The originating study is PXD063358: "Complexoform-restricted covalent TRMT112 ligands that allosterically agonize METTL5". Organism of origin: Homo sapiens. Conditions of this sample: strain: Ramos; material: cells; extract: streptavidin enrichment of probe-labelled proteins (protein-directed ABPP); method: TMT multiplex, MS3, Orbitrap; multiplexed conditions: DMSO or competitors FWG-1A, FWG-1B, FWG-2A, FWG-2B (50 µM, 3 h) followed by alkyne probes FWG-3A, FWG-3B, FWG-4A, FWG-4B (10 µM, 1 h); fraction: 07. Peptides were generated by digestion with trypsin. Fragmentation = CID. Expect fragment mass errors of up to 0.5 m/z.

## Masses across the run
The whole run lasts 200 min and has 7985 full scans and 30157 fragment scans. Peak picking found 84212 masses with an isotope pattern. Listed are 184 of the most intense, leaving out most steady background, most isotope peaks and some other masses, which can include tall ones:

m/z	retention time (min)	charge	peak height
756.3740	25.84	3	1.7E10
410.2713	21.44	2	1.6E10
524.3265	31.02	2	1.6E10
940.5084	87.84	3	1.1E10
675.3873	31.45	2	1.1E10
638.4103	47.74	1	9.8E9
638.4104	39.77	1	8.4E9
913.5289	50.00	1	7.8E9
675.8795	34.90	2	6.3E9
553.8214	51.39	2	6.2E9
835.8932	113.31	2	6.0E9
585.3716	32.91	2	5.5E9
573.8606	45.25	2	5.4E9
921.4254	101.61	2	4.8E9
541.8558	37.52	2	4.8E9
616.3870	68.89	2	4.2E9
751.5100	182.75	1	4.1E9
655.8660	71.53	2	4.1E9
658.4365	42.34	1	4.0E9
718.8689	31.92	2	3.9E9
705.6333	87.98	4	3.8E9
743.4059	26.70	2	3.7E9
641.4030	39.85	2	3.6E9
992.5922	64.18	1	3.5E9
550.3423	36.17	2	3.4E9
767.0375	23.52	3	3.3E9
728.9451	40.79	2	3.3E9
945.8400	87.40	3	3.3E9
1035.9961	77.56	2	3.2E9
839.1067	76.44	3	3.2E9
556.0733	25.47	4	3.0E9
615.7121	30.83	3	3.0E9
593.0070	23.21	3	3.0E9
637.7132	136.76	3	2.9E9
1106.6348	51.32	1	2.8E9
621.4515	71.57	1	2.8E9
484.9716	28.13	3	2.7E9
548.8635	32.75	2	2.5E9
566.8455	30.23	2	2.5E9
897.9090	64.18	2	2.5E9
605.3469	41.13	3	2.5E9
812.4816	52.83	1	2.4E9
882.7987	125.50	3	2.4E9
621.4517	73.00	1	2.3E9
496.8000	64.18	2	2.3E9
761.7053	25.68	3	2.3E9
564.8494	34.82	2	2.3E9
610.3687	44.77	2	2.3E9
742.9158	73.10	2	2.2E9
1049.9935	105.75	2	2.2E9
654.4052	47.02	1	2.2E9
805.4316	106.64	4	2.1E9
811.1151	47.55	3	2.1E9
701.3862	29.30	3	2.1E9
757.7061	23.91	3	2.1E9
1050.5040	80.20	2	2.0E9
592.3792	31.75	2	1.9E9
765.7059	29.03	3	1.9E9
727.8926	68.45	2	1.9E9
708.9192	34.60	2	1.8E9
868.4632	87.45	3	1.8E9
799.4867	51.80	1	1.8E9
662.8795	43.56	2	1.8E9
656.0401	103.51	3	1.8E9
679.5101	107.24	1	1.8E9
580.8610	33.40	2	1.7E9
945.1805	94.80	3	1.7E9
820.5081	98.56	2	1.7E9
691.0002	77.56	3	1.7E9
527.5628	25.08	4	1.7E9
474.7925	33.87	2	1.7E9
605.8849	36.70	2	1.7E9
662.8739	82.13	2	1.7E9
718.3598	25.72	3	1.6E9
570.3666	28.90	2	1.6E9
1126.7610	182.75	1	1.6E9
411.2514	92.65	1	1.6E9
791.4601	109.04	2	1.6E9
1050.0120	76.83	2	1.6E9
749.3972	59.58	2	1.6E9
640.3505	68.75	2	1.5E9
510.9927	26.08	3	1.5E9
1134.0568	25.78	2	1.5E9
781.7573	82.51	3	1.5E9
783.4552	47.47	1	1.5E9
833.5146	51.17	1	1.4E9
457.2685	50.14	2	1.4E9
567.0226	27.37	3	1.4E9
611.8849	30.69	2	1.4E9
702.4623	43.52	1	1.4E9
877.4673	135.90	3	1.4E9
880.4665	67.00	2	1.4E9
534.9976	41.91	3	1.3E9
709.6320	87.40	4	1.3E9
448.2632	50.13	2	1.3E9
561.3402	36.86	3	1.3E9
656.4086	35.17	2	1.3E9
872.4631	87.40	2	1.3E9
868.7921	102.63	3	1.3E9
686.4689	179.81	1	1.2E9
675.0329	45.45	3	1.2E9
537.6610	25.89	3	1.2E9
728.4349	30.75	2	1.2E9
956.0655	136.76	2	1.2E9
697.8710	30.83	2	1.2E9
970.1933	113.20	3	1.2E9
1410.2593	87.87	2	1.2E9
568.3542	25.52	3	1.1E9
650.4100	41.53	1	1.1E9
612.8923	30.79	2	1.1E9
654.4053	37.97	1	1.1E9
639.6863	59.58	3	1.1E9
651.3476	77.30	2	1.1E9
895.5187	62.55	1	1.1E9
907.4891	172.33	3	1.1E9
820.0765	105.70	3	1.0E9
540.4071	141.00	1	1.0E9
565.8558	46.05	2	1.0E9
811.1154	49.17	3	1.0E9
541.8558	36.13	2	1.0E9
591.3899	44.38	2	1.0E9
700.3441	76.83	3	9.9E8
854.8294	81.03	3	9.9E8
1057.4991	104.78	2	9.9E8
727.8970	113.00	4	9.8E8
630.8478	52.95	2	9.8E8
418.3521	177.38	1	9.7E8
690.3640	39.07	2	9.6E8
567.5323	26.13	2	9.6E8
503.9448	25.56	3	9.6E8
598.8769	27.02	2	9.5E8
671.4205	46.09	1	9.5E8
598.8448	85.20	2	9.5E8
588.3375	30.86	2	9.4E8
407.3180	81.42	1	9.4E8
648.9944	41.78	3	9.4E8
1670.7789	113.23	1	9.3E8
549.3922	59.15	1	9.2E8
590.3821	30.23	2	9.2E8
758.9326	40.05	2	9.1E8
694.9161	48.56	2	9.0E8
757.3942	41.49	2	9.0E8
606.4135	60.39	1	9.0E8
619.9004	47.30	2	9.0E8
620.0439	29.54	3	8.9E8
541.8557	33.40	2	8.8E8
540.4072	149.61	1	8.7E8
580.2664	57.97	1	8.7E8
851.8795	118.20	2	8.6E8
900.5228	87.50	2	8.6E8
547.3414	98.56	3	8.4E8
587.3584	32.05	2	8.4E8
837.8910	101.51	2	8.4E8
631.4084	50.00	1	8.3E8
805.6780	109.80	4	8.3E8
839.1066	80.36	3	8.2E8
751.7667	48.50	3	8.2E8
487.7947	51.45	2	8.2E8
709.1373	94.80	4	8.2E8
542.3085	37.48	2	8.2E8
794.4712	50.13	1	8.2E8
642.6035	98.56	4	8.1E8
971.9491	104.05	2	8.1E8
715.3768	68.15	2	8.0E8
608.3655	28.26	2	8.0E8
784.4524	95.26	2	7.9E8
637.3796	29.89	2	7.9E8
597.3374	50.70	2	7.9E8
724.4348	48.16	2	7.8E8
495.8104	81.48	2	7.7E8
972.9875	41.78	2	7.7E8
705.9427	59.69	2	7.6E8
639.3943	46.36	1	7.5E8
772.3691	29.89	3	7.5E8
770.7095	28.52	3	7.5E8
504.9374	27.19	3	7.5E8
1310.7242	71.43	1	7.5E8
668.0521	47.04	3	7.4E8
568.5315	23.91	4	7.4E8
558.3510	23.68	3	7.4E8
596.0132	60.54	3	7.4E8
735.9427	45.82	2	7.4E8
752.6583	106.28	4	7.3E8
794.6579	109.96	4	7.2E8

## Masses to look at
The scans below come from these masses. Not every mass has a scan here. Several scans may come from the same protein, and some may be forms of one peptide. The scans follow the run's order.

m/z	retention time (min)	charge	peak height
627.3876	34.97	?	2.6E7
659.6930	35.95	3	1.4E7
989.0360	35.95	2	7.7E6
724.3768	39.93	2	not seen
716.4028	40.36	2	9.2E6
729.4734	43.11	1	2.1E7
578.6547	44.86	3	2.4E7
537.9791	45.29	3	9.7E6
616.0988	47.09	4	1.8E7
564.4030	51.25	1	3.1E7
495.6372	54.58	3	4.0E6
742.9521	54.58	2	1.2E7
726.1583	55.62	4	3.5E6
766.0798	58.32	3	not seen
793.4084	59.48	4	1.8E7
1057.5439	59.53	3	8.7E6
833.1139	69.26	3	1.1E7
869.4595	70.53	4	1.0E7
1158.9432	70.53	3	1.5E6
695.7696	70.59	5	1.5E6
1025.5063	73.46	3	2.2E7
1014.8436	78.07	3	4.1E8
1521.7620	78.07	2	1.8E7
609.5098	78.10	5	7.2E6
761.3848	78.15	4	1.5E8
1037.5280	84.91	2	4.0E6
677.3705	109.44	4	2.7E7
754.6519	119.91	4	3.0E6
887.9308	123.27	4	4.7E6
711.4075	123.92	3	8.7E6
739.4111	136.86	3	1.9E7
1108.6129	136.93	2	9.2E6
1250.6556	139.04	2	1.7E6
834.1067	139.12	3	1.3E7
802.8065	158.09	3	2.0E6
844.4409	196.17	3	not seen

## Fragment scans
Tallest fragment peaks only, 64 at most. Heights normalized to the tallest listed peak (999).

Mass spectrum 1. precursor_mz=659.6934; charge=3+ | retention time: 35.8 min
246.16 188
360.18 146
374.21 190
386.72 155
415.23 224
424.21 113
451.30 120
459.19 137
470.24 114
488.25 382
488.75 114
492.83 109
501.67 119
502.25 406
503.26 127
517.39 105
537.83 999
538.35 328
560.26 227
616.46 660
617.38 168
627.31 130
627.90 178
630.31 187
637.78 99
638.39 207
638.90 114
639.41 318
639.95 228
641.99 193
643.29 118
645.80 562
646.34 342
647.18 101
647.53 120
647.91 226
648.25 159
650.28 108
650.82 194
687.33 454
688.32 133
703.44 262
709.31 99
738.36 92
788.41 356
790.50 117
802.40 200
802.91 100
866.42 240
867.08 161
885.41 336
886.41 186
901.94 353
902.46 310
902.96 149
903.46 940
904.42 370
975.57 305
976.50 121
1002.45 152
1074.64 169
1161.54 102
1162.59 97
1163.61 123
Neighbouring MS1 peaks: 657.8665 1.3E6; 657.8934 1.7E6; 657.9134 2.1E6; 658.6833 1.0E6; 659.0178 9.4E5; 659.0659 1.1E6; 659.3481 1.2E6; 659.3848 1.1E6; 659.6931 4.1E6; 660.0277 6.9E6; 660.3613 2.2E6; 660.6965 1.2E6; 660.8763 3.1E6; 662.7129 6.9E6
Fragment annotation: 246.16 y2, 374.21 y3, 502.25 y4, 630.31 y5, 687.33 y6, 788.41 y7, 903.46 y8, 1002.45 y9, 501.67 y9++, 637.78 y12++, 517.39 b2, 616.46 b3, 703.44 b4, 790.50 b5, 975.57 b7, 1074.64 b8, 537.83 b8++, 645.80 b10++, 738.36 b12++, 802.40 b13++, 866.42 b14++, 901.94 b15++, 503.26 y4 iso1, 617.38 b3 iso1, 688.32 y6 iso1, 904.42 y8 iso1, 976.50 b7 iso1
Peptide call: (tmtpro)-VLVSSGQVDTGQQQAR (confidence 0.99)
Protein: WD repeat-containing protein 62 (WDR62, O43379)

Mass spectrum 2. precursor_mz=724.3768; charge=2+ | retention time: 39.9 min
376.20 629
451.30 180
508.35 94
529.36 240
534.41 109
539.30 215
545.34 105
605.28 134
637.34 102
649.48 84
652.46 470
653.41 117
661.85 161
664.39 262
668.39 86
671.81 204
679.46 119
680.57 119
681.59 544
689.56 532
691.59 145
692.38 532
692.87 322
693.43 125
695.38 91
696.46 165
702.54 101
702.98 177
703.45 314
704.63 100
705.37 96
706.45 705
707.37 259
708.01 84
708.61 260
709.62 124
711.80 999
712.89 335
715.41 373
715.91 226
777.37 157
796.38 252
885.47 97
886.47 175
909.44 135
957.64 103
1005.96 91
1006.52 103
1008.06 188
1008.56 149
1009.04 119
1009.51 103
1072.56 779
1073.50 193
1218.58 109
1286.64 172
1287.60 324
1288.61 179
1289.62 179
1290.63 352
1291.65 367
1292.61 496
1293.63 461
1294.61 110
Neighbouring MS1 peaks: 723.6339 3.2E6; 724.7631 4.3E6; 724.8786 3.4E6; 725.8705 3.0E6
Fragment annotation: 376.20 y3, 796.38 y7, 909.44 y8, 1072.56 y9, 539.30 b2, 652.46 b3, 886.47 b5, 957.64 b6, 705.37 b4-H2O, 695.38 a4, 715.41 precursor-H2O++, 653.41 b3 iso1, 1073.50 y9 iso1
Peptide call: (tmtpro)-AYLAYADNSR (confidence 0.99)
Protein: Serine/threonine-protein kinase ATR (ATR, Q13535)

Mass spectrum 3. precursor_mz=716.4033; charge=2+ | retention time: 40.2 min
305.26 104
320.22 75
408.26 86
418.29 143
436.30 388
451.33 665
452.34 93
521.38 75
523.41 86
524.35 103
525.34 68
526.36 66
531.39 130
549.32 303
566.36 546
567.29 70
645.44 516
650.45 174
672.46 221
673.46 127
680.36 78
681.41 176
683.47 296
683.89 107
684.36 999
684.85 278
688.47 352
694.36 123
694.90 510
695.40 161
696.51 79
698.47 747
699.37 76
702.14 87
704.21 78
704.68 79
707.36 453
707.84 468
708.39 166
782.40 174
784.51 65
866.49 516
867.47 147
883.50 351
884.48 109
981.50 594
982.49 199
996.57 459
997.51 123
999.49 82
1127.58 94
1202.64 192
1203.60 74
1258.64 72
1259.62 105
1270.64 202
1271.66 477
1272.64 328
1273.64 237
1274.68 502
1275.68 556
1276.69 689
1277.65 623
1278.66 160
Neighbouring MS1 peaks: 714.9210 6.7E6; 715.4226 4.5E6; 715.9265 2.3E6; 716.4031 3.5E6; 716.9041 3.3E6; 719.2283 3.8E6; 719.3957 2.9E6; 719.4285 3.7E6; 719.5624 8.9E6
Fragment annotation: 451.33 y1, 566.36 y2, 681.41 y3, 782.40 y4, 883.50 y5, 996.57 y6, 436.30 b1, 549.32 b2, 650.45 b3, 866.49 b5, 981.50 b6, 531.39 b2-H2O, 408.26 a1, 521.38 a2, 707.36 precursor-H2O++, 452.34 y1 iso1, 567.29 y2 iso1, 867.47 b5 iso1, 884.48 y5 iso1, 982.49 b6 iso1, 997.51 y6 iso1
Peptide call: (tmtpro)-MLTTDDK(tmtpro) (confidence 0.99)
Protein: FAD-dependent oxidoreductase domain-containing protein 1 (FOXRED1, Q96CU9)

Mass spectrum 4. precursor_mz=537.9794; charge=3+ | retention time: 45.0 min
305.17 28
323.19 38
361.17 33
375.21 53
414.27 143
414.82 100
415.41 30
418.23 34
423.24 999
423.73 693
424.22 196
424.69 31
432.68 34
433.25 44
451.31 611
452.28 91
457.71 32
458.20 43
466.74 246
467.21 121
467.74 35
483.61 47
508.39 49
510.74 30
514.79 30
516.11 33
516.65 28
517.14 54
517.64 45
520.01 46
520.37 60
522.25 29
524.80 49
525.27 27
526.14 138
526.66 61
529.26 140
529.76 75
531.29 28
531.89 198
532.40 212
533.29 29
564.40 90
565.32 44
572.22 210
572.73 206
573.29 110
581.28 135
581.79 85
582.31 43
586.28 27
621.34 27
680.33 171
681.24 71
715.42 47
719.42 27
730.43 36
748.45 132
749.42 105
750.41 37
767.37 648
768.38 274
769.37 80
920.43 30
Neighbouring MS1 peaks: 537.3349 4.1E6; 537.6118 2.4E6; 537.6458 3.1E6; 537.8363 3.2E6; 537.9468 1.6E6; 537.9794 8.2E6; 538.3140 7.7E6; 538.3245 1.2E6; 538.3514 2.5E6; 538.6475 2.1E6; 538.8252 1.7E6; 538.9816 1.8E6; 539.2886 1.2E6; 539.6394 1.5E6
Fragment annotation: 451.31 y1, 564.40 y2, 748.45 y4, 423.24 y5++, 466.74 y6++, 531.29 y7++, 680.33 b3, 767.37 b4, 432.68 b5++, 524.80 b7++, 581.79 b8++, 414.27 y5-H2O++, 565.32 y2 iso1, 681.24 b3 iso1, 768.38 b4 iso1
Peptide call: (tmtpro)-M(ox)VESPPSLK(tmtpro) (confidence 0.99)
Protein: GDP-Man:Man(3)GlcNAc(2)-PP-Dol alpha-1,2-mannosyltransferase (ALG11, Q2TAA5)

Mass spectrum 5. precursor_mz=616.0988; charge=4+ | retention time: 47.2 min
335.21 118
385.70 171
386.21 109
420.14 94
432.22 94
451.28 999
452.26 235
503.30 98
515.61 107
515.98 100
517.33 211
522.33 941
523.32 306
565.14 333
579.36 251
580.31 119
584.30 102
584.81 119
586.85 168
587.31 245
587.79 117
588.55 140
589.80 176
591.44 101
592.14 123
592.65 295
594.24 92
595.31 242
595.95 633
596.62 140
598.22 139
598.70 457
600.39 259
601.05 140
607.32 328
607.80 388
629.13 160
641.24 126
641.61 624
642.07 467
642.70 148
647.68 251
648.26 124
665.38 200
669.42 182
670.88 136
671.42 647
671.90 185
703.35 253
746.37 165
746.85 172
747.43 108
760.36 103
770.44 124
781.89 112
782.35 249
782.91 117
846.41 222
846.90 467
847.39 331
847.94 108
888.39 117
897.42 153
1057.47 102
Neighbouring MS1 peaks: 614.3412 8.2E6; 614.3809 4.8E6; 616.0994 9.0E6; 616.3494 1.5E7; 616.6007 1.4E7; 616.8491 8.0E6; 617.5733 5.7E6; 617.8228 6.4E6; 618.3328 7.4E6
Fragment annotation: 451.28 y1, 522.33 y2, 669.42 y3, 770.44 y4, 1057.47 y7, 746.37 b8++, 781.89 b9++, 846.90 b10++, 452.26 y1 iso1, 523.32 y2 iso1
Peptide call: (tmtpro)-VK(tmtpro)NPEDLSAETM(ox)AK(tmtpro) (confidence 0.99)
Protein: Protein phosphatase methylesterase 1 (PPME1, Q9Y570)

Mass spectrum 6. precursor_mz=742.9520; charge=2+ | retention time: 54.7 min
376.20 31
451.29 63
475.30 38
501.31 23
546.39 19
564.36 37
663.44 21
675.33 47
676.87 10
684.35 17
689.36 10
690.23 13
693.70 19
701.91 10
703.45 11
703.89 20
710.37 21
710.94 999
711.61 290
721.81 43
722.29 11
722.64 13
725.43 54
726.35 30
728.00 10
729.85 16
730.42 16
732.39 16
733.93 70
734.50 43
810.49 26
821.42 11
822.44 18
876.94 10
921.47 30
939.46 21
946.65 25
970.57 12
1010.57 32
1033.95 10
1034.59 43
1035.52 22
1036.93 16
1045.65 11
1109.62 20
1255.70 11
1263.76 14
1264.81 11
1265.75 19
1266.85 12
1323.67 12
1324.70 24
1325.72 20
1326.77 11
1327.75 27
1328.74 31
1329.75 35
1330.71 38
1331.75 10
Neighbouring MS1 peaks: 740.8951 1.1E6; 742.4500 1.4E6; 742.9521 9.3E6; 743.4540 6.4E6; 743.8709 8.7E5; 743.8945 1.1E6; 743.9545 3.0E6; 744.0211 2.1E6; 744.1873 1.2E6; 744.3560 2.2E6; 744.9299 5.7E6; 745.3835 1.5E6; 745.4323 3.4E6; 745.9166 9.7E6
Fragment annotation: 451.29 y1, 564.36 y2, 663.44 y3, 810.49 y4, 939.46 y5, 1010.57 y6, 376.20 b1, 475.30 b2, 675.33 b4, 822.44 b5, 1034.59 b7, 733.93 precursor-H2O++, 1035.52 b7 iso1
Peptide call: (tmtpro)-AVAEM(ox)VLK(tmtpro) (confidence 0.99)
Protein: FAD-dependent oxidoreductase domain-containing protein 1 (FOXRED1, Q96CU9)

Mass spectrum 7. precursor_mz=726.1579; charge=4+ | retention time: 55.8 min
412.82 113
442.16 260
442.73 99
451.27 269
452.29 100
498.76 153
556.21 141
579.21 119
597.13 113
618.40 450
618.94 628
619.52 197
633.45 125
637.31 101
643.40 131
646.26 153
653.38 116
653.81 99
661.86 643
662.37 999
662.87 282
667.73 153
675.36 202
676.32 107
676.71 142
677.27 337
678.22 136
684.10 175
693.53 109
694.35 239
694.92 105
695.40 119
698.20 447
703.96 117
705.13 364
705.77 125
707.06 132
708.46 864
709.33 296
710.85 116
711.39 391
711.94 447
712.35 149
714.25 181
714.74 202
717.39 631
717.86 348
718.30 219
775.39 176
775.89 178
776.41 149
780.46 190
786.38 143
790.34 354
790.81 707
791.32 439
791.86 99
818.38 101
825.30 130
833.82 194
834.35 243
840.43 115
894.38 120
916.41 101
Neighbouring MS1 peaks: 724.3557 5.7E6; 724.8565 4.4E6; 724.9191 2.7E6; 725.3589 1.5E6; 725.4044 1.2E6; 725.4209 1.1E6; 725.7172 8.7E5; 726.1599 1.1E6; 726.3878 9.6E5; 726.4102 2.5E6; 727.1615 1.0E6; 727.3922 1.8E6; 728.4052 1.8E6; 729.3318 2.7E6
Fragment annotation: 451.27 y1, 618.40 y6++, 675.36 b3, 677.27 b9++, 790.81 b11++, 452.29 y1 iso1, 676.32 b3 iso1
Peptide call: (tmtpro)-ELQSM(ox)ADQEQVSPAAIK(tmtpro)K(tmtpro) (confidence 0.90)
Protein: Pyrroline-5-carboxylate reductase 1, mitochondrial (PYCR1, P32322)

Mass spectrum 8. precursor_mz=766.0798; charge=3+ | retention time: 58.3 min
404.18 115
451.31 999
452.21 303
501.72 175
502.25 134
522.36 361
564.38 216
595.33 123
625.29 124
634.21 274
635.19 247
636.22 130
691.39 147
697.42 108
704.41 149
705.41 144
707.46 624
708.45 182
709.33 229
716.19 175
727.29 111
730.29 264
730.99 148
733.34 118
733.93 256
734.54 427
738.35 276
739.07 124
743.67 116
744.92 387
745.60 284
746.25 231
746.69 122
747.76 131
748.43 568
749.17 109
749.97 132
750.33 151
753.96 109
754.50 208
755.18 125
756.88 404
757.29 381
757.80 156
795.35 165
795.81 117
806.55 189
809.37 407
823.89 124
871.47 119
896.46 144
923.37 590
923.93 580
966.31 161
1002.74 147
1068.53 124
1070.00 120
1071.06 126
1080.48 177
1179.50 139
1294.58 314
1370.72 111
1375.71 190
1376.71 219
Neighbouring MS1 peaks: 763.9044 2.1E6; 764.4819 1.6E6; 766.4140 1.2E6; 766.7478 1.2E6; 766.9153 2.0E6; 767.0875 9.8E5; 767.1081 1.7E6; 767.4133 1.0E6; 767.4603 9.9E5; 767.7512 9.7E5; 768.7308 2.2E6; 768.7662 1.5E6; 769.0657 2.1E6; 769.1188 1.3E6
Fragment annotation: 451.31 y1, 522.36 y2, 707.46 y4, 806.55 y5, 1002.74 y7, 625.29 y9++, 738.35 b5, 809.37 b6, 1179.50 b10, 1294.58 b11, 795.35 b14++, 823.89 b15++, 923.37 b17++, 452.21 y1 iso1, 708.45 y4 iso1
Peptide call: (tmtpro)-GM(ox)GTAAPAAMDPVVGQAK(tmtpro) (confidence 0.98)
Protein: Nonsense-mediated mRNA decay factor SMG9 (SMG9, Q9H0W8)

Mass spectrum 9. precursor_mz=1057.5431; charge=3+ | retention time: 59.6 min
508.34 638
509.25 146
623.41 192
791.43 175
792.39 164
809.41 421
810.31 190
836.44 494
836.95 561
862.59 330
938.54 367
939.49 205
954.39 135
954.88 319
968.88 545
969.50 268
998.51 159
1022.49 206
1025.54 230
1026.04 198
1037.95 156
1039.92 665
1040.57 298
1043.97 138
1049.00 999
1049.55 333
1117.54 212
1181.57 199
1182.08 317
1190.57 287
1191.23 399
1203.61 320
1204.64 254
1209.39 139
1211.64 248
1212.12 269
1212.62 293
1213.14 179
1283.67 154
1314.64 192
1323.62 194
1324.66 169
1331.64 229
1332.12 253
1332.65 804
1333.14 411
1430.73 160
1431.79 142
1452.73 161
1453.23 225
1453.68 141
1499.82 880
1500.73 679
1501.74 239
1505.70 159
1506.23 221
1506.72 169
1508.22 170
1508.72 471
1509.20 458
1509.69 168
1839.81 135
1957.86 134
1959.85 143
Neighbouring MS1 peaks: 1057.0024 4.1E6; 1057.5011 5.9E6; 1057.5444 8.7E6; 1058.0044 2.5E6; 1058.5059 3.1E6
Fragment annotation: 508.34 y2, 623.41 y3, 809.41 y4, 938.54 y5, 1203.61 y7, 1331.64 y8, 1430.73 y9, 836.44 y12++, 862.59 b5, 1022.49 b6, 1283.67 b8, 1499.82 b10, 1117.54 b17++, 1182.08 b18++, 1332.12 b20++, 791.43 y4-H2O, 1049.55 y6-NH3, 1314.64 y8-NH3, 1043.97 b16-H2O++, 1323.62 b20-NH3++ or b20-H2O++, 509.25 y2 iso1, 810.31 y4 iso1, 939.49 y5 iso1, 1431.79 y9 iso1, 1500.73 b10 iso1
Peptide call: K(tmtpro)TQTVC(cam)NFTDGALVQHQEWDGK(tmtpro) (confidence 0.85); (tmtpro)-KTQTVC(cam)NFTDGALVQHQEWDGK(tmtpro) (confidence 0.15)
The doubt is over which residue is modified.
Protein: Fatty acid-binding protein 5 (FABP5, Q01469)

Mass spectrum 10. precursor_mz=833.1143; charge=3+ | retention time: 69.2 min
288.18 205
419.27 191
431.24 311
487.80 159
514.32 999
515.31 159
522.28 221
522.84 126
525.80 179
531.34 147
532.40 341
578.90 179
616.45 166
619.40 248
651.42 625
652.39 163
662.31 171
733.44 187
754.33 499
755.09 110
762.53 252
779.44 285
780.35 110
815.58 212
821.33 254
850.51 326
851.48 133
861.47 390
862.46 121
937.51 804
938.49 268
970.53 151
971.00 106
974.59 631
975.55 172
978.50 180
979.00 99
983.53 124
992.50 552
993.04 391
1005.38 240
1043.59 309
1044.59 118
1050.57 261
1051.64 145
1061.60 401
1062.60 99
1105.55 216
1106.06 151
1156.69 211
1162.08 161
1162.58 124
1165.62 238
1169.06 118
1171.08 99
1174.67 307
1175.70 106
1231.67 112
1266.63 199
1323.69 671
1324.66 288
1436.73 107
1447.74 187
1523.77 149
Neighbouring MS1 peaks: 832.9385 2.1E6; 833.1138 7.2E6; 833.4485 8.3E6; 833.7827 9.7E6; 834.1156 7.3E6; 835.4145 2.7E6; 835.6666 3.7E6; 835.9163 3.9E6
Fragment annotation: 288.18 y2, 514.32 y4, 651.42 y5, 779.44 y6, 850.51 y7, 937.51 y8, 1050.57 y9, 525.80 y9++, 1165.62 y10, 1266.63 y11, 1323.69 y12, 662.31 y12++, 1436.73 y13, 1523.77 y14, 762.53 y14++, 419.27 b1, 532.40 b2, 619.40 b3, 733.44 b4, 861.47 b5, 431.24 b5++, 974.59 b6, 1061.60 b7, 1174.67 b8, 1231.67 b9, 1447.74 b11, 992.50 b16++, 1105.55 b18++, 1162.08 b19++, 1043.59 b7-H2O, 1156.69 b8-H2O, 815.58 b13-H2O++, 983.53 y18++ or b16-H2O++, 652.39 y5 iso1, 780.35 y6 iso1, 851.48 y7 iso1, 862.46 b5 iso1, 938.49 y8 iso1, 975.55 b6 iso1, 1051.64 y9 iso1, 1062.60 b7 iso1, 1175.70 b8 iso1, 1324.66 y12 iso1
Peptide call: (tmtpro)-NISNQLSIGTDISAQHPELR (confidence 0.99)
Protein: Secernin-2 (SCRN2, Q96FV2)

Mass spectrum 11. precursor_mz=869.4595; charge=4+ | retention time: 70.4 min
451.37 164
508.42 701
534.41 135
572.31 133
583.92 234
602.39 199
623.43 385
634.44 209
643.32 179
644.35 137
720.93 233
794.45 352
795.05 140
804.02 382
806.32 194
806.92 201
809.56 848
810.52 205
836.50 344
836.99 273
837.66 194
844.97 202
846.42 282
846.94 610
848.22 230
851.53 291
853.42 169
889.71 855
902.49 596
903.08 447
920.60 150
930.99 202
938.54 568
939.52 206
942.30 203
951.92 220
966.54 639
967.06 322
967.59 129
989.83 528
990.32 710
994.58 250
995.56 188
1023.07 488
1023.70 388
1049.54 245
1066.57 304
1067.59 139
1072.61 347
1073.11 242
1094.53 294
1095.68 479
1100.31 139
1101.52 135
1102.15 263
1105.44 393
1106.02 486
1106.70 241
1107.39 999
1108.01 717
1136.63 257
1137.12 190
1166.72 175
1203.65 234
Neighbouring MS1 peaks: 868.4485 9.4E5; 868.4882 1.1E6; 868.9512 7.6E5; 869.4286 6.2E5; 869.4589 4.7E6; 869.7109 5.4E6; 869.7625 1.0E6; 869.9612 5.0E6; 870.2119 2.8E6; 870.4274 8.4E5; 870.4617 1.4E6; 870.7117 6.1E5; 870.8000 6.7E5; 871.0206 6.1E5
Relative to scan 9, the neutral mass is about 304.20 Da heavier. Recurring here: scan 9's y2, y3, y4, y5, y7 and y12++. Moved by the same mass: scan 9's b5 to 1166.72.
Fragment annotation: 451.37 y1, 508.42 y2, 623.43 y3, 809.56 y4, 938.54 y5, 1066.57 y6, 1203.65 y7, 602.39 y7++, 836.50 y12++, 1166.72 b5, 583.92 b5++, 720.93 b7++, 794.45 b8++, 844.97 b9++, 902.49 b10++, 930.99 b11++, 966.54 b12++, 1023.07 b13++, 1072.61 b14++, 1136.63 b15++, 889.71 b18+++, 1049.54 y6-NH3, 810.52 y4 iso1, 939.52 y5 iso1, 1067.59 y6 iso1
Peptide call: (tmtpro)-K(tmtpro)TQTVC(cam)NFTDGALVQHQEWDGK(tmtpro) (confidence 0.99)
Protein: Fatty acid-binding protein 5 (FABP5, Q01469)

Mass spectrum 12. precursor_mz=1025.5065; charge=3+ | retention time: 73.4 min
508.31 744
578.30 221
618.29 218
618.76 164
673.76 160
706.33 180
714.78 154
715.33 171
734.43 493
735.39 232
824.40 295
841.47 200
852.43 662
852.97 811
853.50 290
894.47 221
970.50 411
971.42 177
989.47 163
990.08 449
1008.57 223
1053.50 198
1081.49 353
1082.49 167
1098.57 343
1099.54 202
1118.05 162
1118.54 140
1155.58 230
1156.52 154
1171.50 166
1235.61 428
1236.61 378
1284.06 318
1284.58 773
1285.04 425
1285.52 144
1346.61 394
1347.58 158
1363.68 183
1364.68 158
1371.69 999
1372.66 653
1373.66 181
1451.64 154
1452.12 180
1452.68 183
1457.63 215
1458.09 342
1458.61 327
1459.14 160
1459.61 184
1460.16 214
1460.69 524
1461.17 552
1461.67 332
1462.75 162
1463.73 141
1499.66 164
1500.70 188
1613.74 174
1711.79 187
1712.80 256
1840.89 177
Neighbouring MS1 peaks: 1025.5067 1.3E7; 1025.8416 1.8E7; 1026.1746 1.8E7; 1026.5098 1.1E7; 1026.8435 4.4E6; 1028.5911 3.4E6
Fragment annotation: 508.31 y2, 841.47 y4, 970.50 y5, 1098.57 y6, 1235.61 y7, 1363.68 y8, 1462.75 y9, 852.43 y12++, 1171.50 y17++, 734.43 b4, 894.47 b5, 1008.57 b6, 1155.58 b7, 578.30 b7++, 1371.69 b9, 715.33 b10++, 1499.66 b11, 1711.79 b13, 989.47 b15++, 1053.50 b16++, 1284.58 b19++, 1081.49 y6-NH3, 1346.61 y8-NH3, 618.29 y7++ or b3-NH3, 824.40 y4-NH3 or y11++, 735.39 b4 iso1, 971.42 y5 iso1, 1082.49 y6-NH3 iso1, 1099.54 y6 iso1, 1156.52 b7 iso1, 1236.61 y7 iso1, 1347.58 y8-NH3 iso1, 1364.68 y8 iso1, 1372.66 b9 iso1, 1463.73 y9 iso1, 1500.70 b11 iso1
Peptide call: (tmtpro)-TQTVC(cam)NFTDGALVQHQEW(diox)DGK(tmtpro) (confidence 0.90)
Protein: Fatty acid-binding protein 5 (FABP5, Q01469) (or a close relative)

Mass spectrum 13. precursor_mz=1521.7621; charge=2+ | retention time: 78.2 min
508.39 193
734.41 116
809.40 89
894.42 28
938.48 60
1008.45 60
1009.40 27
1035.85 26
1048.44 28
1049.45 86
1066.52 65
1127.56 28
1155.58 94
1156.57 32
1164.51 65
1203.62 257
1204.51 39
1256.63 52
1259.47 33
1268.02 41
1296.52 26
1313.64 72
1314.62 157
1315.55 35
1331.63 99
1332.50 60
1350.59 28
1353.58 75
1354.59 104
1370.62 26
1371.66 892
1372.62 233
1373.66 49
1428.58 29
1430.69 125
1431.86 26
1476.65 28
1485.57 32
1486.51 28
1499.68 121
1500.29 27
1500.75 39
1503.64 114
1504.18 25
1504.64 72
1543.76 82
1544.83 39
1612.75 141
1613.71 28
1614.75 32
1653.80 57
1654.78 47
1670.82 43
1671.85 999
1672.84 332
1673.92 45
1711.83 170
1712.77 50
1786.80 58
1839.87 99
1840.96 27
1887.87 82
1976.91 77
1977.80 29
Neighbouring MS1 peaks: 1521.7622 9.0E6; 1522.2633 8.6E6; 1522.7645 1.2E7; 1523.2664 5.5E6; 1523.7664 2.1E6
Against scan 12, this peptide measures about 31.99 Da lighter. Shared peaks include scan 12's b4, b5, b6, b7, b9, b11, b13 and y2. Moved by the same mass: that scan's y4 to 809.40, y5 to 938.48, y6 to 1066.52, y7 to 1203.62, y8 to 1331.63.
Fragment annotation: 508.39 y2, 809.40 y4, 938.48 y5, 1066.52 y6, 1203.62 y7, 1331.63 y8, 1430.69 y9, 1543.76 y10, 1614.75 y11, 1671.85 y12, 1786.80 y13, 1887.87 y14, 734.41 b4, 894.42 b5, 1008.45 b6, 1155.58 b7, 1256.63 b8, 1371.66 b9, 1428.58 b10, 1499.68 b11, 1612.75 b12, 1711.83 b13, 1839.87 b14, 1976.91 b15, 1268.02 b19++, 1048.44 y6-H2O, 1049.45 y6-NH3, 1313.64 y8-H2O, 1314.62 y8-NH3, 1653.80 y12-H2O, 1353.58 b9-H2O, 1354.59 b9-NH3, 1127.56 a7, 1009.40 b6 iso1, 1156.57 b7 iso1, 1315.55 y8-NH3 iso1, 1332.50 y8 iso1, 1372.62 b9 iso1, 1431.86 y9 iso1, 1544.83 y10 iso1, 1613.71 b12 iso1, 1672.84 y12 iso1, 1712.77 b13 iso1, 1840.96 b14 iso1, 1977.80 b15 iso1
Peptide call: (tmtpro)-TQTVC(cam)NFTDGALVQHQEWDGK(tmtpro) (confidence 0.99)
Protein: Fatty acid-binding protein 5 (FABP5, Q01469) (or a close relative)

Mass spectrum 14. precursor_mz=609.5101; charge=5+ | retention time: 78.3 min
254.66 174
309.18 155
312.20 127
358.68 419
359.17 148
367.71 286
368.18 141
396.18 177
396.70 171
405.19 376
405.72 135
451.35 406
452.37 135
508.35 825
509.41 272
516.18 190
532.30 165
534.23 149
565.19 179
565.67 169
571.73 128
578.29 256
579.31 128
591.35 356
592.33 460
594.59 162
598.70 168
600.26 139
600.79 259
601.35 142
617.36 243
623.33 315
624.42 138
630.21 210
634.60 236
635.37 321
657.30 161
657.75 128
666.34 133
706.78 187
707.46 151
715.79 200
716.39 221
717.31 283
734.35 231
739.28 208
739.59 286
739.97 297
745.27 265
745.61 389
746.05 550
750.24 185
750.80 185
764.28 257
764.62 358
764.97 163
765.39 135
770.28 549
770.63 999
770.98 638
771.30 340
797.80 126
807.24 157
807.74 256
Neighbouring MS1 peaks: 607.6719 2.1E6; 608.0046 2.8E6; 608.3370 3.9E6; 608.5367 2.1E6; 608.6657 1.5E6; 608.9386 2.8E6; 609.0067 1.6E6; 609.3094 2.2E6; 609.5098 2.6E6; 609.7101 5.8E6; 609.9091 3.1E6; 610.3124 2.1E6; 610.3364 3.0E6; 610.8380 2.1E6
Fragment annotation: 451.35 y1, 508.35 y2, 623.33 y3, 405.19 y4++, 770.63 y17+++, 534.23 b2, 635.37 b3, 734.35 b4, 617.36 b3-H2O, 452.37 y1 iso1, 509.41 y2 iso1, 624.42 y3 iso1
Peptide call: (tmtpro)-TQTVC(cam)NFTDGALVQHQEWDGK(tmtpro) isolated at M+1 (confidence 0.98)
Protein: Fatty acid-binding protein 5 (FABP5, Q01469) (or a close relative)

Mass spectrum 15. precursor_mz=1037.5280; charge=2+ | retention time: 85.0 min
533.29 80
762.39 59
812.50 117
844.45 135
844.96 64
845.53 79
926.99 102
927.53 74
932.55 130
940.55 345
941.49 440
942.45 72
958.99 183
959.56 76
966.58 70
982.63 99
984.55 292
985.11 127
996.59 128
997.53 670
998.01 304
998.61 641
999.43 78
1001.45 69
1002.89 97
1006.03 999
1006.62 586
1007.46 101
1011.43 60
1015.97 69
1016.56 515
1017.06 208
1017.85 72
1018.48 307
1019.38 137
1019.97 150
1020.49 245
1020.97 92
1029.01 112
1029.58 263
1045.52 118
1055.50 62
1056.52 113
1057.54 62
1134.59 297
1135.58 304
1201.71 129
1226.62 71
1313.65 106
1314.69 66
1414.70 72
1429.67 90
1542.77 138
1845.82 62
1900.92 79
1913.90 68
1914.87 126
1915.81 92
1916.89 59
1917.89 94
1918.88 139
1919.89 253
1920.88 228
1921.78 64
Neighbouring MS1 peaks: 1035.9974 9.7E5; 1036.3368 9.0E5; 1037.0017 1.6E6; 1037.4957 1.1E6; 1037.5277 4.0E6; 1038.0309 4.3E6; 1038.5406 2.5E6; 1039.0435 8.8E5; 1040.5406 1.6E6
Fragment annotation: 940.55 y7, 1055.50 y8, 762.39 b5, 1134.59 b9, 1001.45 b8-H2O, 533.29 y4 or b3
Peptide call: (tmtpro)-GGNQTSGIDFFITQER (confidence 0.90)
Protein: Nonsense-mediated mRNA decay factor SMG9 (SMG9, Q9H0W8)

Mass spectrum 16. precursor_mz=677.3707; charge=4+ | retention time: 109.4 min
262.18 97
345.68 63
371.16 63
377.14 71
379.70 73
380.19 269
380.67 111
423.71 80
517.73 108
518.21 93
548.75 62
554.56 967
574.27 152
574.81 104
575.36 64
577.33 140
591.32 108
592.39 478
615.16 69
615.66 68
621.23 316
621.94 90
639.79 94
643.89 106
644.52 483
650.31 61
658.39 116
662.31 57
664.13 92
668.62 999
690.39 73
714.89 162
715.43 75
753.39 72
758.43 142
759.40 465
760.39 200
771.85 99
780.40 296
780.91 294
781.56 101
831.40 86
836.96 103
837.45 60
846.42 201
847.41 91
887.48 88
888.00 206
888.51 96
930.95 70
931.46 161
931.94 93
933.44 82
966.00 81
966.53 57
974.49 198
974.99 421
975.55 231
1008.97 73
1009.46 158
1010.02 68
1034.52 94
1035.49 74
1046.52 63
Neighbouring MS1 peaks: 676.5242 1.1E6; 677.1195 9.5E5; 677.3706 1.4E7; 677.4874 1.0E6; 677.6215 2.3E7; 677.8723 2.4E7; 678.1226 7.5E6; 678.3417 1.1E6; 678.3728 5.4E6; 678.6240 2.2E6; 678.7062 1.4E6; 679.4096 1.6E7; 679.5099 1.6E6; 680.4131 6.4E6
Fragment annotation: 758.43 y7, 379.70 y7++, 1034.52 y9, 759.40 y14++, 780.40 b14++, 836.96 b15++, 974.99 b17++, 1035.49 y9 iso1
Peptide call: (tmtpro)-LSAPSSLAASPDGTLYIADLGNIR (confidence 0.90)
Protein: Teneurin-3 (TENM3, Q9P273)

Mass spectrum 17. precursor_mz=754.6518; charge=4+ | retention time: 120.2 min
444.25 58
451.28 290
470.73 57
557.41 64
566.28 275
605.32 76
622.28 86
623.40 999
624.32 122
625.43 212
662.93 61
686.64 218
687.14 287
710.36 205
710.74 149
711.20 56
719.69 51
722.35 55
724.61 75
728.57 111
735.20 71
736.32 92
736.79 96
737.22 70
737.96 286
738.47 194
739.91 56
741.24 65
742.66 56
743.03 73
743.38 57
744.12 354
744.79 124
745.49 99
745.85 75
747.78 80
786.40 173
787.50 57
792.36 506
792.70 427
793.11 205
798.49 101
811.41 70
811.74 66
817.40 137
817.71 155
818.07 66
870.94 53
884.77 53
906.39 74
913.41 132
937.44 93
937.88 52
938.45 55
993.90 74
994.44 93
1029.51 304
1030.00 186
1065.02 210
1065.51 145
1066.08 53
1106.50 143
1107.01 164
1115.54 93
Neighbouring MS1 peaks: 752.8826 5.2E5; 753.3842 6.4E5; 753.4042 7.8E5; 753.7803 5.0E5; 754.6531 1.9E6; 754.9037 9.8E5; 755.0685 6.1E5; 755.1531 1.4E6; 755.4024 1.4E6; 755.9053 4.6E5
Fragment annotation: 451.28 y1, 566.28 y2, 623.40 y3, 786.40 y4, 444.25 y5++, 1029.51 y7, 739.91 y11++, 937.44 b14++, 1030.00 b16++, 1065.02 b17++, 1115.54 b18++, 605.32 y3-H2O, 743.38 b4-NH3, 624.32 y3 iso1, 787.50 y4 iso1
Peptide call: (tmtpro)-LVQDYGLESEVAQHLAATYGDK(tmtpro) (confidence 0.90)
Protein: Glycerol-3-phosphate dehydrogenase, mitochondrial (GPD2, P43304)

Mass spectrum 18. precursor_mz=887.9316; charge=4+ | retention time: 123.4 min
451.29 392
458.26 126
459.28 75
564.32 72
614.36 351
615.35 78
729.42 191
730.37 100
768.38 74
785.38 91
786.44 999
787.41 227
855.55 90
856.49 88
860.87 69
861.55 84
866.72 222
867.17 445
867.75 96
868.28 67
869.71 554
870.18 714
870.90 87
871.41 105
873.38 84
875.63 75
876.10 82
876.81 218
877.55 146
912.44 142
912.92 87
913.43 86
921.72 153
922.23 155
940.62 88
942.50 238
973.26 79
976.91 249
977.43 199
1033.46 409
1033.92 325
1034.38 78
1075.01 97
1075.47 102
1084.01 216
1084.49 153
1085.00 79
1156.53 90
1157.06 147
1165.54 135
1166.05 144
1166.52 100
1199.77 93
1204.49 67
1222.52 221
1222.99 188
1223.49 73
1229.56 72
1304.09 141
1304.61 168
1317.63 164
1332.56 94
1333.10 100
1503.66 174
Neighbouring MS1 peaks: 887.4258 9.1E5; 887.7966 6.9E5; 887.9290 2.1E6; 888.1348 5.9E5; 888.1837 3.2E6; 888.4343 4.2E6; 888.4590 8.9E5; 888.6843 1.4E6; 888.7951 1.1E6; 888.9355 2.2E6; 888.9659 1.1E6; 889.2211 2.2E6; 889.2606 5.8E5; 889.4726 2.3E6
Fragment annotation: 451.29 y1, 614.36 y2, 729.42 y3, 786.44 y4, 942.50 y6, 876.81 b13++, 912.44 b14++, 976.91 b15++, 1033.46 b16++, 1084.01 b17++, 1166.05 b18++, 1222.52 b19++, 1304.09 b20++, 1333.10 b21++, 768.38 y4-H2O, 1075.01 b17-H2O++, 1156.53 b18-H2O++, 615.35 y2 iso1, 730.37 y3 iso1, 787.41 y4 iso1
Peptide call: (tmtpro)-TM(ox)VGFGPEDDHFVAELTYNYGVGDYK(tmtpro) (confidence 0.99)
Protein: Glyoxalase domain-containing protein 4 (GLOD4, Q9HC38)

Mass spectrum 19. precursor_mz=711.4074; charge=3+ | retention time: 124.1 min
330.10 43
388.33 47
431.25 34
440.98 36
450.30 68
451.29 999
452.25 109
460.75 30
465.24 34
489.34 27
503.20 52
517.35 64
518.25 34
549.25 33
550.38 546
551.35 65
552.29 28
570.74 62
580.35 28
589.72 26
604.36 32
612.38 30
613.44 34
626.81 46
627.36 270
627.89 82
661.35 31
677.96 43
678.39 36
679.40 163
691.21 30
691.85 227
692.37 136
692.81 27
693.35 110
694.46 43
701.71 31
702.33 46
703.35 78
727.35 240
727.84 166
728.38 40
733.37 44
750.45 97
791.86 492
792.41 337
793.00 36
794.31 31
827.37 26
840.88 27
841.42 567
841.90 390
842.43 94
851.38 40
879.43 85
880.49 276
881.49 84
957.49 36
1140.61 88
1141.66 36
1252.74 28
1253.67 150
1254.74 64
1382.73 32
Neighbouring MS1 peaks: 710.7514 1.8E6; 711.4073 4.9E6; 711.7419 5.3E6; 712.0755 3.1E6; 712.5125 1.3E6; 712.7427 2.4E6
Fragment annotation: 451.29 y1, 550.38 y2, 679.40 y3, 750.45 y4, 879.43 y5, 1252.74 y8, 626.81 y8++, 517.35 b2, 604.36 b3, 880.49 b5, 1140.61 b7, 1253.67 b8, 1382.73 b9, 692.37 b9++, 727.35 b10++, 791.86 b11++, 841.42 b12++, 661.35 y3-H2O, 452.25 y1 iso1, 551.35 y2 iso1, 881.49 b5 iso1, 1141.66 b7 iso1, 1254.74 b8 iso1
Peptide call: (tmtpro)-LVSEFPYIEAEVK(tmtpro) (confidence 0.99)
Protein: Glycerol-3-phosphate dehydrogenase, mitochondrial (GPD2, P43304)

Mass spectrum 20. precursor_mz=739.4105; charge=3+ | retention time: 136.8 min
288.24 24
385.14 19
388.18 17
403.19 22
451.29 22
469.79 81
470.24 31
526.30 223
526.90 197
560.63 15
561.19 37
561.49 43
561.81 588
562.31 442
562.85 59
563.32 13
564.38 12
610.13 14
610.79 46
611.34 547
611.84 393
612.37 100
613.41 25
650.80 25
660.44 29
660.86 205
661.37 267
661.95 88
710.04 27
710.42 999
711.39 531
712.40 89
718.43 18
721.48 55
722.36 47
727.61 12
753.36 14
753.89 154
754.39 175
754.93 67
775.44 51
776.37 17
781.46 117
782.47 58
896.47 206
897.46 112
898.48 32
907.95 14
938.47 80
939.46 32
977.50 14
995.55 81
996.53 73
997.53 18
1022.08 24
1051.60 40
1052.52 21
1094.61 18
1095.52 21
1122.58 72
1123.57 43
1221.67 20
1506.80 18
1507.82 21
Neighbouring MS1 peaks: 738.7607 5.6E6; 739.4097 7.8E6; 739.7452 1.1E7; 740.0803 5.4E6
Fragment annotation: 288.24 y2, 403.19 y3, 710.42 y6, 781.46 y7, 896.47 y8, 995.55 y9, 1094.61 y10, 721.48 y13++, 775.44 b4, 938.47 b5, 469.79 b5++, 1051.60 b6, 526.30 b6++, 1122.58 b7, 561.81 b7++, 1221.67 b8, 611.34 b8++, 661.37 b9++, 1506.80 b11, 754.39 b11++, 711.39 y6 iso1, 776.37 b4 iso1, 782.47 y7 iso1, 897.46 y8 iso1, 939.46 b5 iso1, 1052.52 b6 iso1, 1123.57 b7 iso1, 1507.82 b11 iso1
Peptide call: (tmtpro)-NINEYLAVVDAPPLDLR (confidence 0.99)
Protein: FAD-dependent oxidoreductase domain-containing protein 1 (FOXRED1, Q96CU9)

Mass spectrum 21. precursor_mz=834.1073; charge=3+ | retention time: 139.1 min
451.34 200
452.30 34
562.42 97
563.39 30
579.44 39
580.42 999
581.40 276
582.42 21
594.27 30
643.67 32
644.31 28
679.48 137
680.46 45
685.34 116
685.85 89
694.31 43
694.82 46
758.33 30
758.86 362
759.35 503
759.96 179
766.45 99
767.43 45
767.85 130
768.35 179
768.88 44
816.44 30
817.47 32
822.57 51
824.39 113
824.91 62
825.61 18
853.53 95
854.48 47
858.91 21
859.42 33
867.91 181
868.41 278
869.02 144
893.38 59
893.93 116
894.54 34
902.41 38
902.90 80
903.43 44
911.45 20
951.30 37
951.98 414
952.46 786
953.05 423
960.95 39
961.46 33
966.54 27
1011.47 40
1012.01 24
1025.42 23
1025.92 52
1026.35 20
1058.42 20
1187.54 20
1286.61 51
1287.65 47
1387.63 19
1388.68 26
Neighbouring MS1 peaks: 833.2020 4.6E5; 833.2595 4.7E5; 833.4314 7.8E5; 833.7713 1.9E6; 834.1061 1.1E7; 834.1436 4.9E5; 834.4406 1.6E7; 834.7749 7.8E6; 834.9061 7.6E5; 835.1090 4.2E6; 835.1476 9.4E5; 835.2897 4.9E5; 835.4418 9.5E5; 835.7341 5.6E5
Fragment annotation: 451.34 y1, 580.42 y2, 679.48 y3, 766.45 y4, 853.53 y5, 966.54 y6, 911.45 b5, 1187.54 b7, 1286.61 b8, 1387.63 b9, 768.35 b10++, 824.39 b11++, 868.41 b12++, 562.42 y2-H2O, 893.38 b5-H2O, 685.34 b9-H2O++, 758.86 b10-H2O++, 858.91 b12-H2O++, 952.46 b14-H2O++, 581.40 y2 iso1, 680.46 y3 iso1, 767.43 y4 iso1, 854.48 y5 iso1, 1287.65 b8 iso1
Peptide call: (tmtpro)-FSDQEFEVTFLSSVEK(tmtpro) (confidence 0.99)
Protein: GDP-Man:Man(3)GlcNAc(2)-PP-Dol alpha-1,2-mannosyltransferase (ALG11, Q2TAA5)

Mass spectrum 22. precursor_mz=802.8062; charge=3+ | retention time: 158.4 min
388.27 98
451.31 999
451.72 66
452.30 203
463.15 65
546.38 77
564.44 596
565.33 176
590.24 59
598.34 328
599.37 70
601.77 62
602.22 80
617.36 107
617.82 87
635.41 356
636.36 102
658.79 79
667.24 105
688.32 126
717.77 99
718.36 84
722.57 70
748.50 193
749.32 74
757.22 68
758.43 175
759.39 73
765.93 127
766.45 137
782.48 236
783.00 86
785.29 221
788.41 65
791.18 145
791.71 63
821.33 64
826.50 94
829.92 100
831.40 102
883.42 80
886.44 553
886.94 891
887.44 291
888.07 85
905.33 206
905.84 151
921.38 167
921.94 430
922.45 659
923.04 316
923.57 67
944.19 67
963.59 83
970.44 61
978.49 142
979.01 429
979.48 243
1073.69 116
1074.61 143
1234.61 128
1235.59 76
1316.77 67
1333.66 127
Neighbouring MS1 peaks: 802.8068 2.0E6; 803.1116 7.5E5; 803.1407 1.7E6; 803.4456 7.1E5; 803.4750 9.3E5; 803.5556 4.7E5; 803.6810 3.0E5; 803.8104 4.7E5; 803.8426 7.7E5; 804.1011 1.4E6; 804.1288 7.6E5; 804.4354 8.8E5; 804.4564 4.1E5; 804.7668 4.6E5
Fragment annotation: none
Peptide call: unidentified

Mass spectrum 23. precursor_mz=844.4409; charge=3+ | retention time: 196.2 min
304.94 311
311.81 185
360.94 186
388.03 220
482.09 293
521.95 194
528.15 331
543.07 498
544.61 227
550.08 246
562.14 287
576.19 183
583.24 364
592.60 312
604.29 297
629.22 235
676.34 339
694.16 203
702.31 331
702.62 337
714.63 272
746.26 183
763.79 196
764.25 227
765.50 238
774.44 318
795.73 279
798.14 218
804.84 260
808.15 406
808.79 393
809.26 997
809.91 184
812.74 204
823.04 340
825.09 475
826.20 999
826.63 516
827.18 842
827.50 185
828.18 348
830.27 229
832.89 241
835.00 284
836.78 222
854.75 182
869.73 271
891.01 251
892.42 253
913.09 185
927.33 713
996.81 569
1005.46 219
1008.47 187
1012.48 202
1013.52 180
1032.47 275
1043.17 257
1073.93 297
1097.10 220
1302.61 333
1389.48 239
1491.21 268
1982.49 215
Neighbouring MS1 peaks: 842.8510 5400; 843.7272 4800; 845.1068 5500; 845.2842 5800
Fragment annotation: none
Peptide call: none found

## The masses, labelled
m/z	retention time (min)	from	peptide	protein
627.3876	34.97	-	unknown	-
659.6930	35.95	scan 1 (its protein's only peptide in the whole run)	(tmtpro)-VLVSSGQVDTGQQQAR	WDR62 (rests on one peptide)
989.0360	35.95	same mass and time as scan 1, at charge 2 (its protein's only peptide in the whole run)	(tmtpro)-VLVSSGQVDTGQQQAR	WDR62 (rests on one peptide)
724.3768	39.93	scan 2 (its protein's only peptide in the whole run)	(tmtpro)-AYLAYADNSR	ATR (rests on one peptide)
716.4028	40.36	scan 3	(tmtpro)-MLTTDDK(tmtpro)	FOXRED1
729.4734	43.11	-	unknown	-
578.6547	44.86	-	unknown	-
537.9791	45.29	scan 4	(tmtpro)-M(ox)VESPPSLK(tmtpro)	ALG11
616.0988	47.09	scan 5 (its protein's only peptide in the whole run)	(tmtpro)-VK(tmtpro)NPEDLSAETM(ox)AK(tmtpro)	PPME1 (rests on one peptide)
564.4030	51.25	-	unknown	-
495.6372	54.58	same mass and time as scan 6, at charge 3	(tmtpro)-AVAEM(ox)VLK(tmtpro)	FOXRED1
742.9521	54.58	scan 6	(tmtpro)-AVAEM(ox)VLK(tmtpro)	FOXRED1
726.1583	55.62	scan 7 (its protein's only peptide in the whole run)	(tmtpro)-ELQSM(ox)ADQEQVSPAAIK(tmtpro)K(tmtpro)	PYCR1 (rests on one peptide)
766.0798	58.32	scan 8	(tmtpro)-GM(ox)GTAAPAAMDPVVGQAK(tmtpro)	SMG9
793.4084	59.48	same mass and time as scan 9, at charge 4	K(tmtpro)TQTVC(cam)NFTDGALVQHQEWDGK(tmtpro) (site uncertain)	FABP5
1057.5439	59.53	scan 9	K(tmtpro)TQTVC(cam)NFTDGALVQHQEWDGK(tmtpro) (site uncertain)	FABP5
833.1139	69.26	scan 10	(tmtpro)-NISNQLSIGTDISAQHPELR	SCRN2
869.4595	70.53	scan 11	(tmtpro)-K(tmtpro)TQTVC(cam)NFTDGALVQHQEWDGK(tmtpro)	FABP5
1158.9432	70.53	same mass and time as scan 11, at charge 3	(tmtpro)-K(tmtpro)TQTVC(cam)NFTDGALVQHQEWDGK(tmtpro)	FABP5
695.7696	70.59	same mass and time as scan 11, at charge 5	(tmtpro)-K(tmtpro)TQTVC(cam)NFTDGALVQHQEWDGK(tmtpro)	FABP5
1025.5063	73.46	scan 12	(tmtpro)-TQTVC(cam)NFTDGALVQHQEW(diox)DGK(tmtpro)	FABP5 (or a close relative)
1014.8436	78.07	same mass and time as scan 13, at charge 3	(tmtpro)-TQTVC(cam)NFTDGALVQHQEWDGK(tmtpro)	FABP5 (or a close relative)
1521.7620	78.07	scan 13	(tmtpro)-TQTVC(cam)NFTDGALVQHQEWDGK(tmtpro)	FABP5 (or a close relative)
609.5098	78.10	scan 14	(tmtpro)-TQTVC(cam)NFTDGALVQHQEWDGK(tmtpro) isolated at M+1	FABP5 (or a close relative)
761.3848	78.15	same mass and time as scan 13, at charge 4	(tmtpro)-TQTVC(cam)NFTDGALVQHQEWDGK(tmtpro)	FABP5 (or a close relative)
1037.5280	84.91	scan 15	(tmtpro)-GGNQTSGIDFFITQER	SMG9
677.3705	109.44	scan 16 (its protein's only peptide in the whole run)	(tmtpro)-LSAPSSLAASPDGTLYIADLGNIR	TENM3 (rests on one peptide)
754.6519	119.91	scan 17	(tmtpro)-LVQDYGLESEVAQHLAATYGDK(tmtpro)	GPD2
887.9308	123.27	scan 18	(tmtpro)-TM(ox)VGFGPEDDHFVAELTYNYGVGDYK(tmtpro)	GLOD4
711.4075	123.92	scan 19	(tmtpro)-LVSEFPYIEAEVK(tmtpro)	GPD2
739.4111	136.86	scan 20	(tmtpro)-NINEYLAVVDAPPLDLR	FOXRED1
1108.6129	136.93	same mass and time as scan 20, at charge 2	(tmtpro)-NINEYLAVVDAPPLDLR	FOXRED1
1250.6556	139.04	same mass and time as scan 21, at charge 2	(tmtpro)-FSDQEFEVTFLSSVEK(tmtpro)	ALG11
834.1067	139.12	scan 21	(tmtpro)-FSDQEFEVTFLSSVEK(tmtpro)	ALG11
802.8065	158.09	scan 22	unknown	-
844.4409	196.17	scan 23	unknown	-

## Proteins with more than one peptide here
- Scans 3, 6 and 20: 3 peptides of FAD-dependent oxidoreductase domain-containing protein 1 (FOXRED1, Q96CU9). These scans cover residues 137-153, 253-259 and 451-458 of its 486 residues.
- Scans 4 and 21: 2 peptides of GDP-Man:Man(3)GlcNAc(2)-PP-Dol alpha-1,2-mannosyltransferase (ALG11, Q2TAA5). These scans cover residues 330-338 and 474-489 of its 492 residues.
- Scans 8 and 15: 2 peptides of Nonsense-mediated mRNA decay factor SMG9 (SMG9, Q9H0W8). These scans cover residues 153-170 and 249-264 of its 520 residues.
- Scans 9, 11, 12, 13 and 14: 2 peptides of Fatty acid-binding protein 5 (FABP5, Q01469). These scans cover residues 82-103 of its 135 residues. 1 of the peptides could also come from a close relative.
- Scans 17 and 19: 2 peptides of Glycerol-3-phosphate dehydrogenase, mitochondrial (GPD2, P43304). These scans cover residues 483-504 and 526-538 of its 727 residues.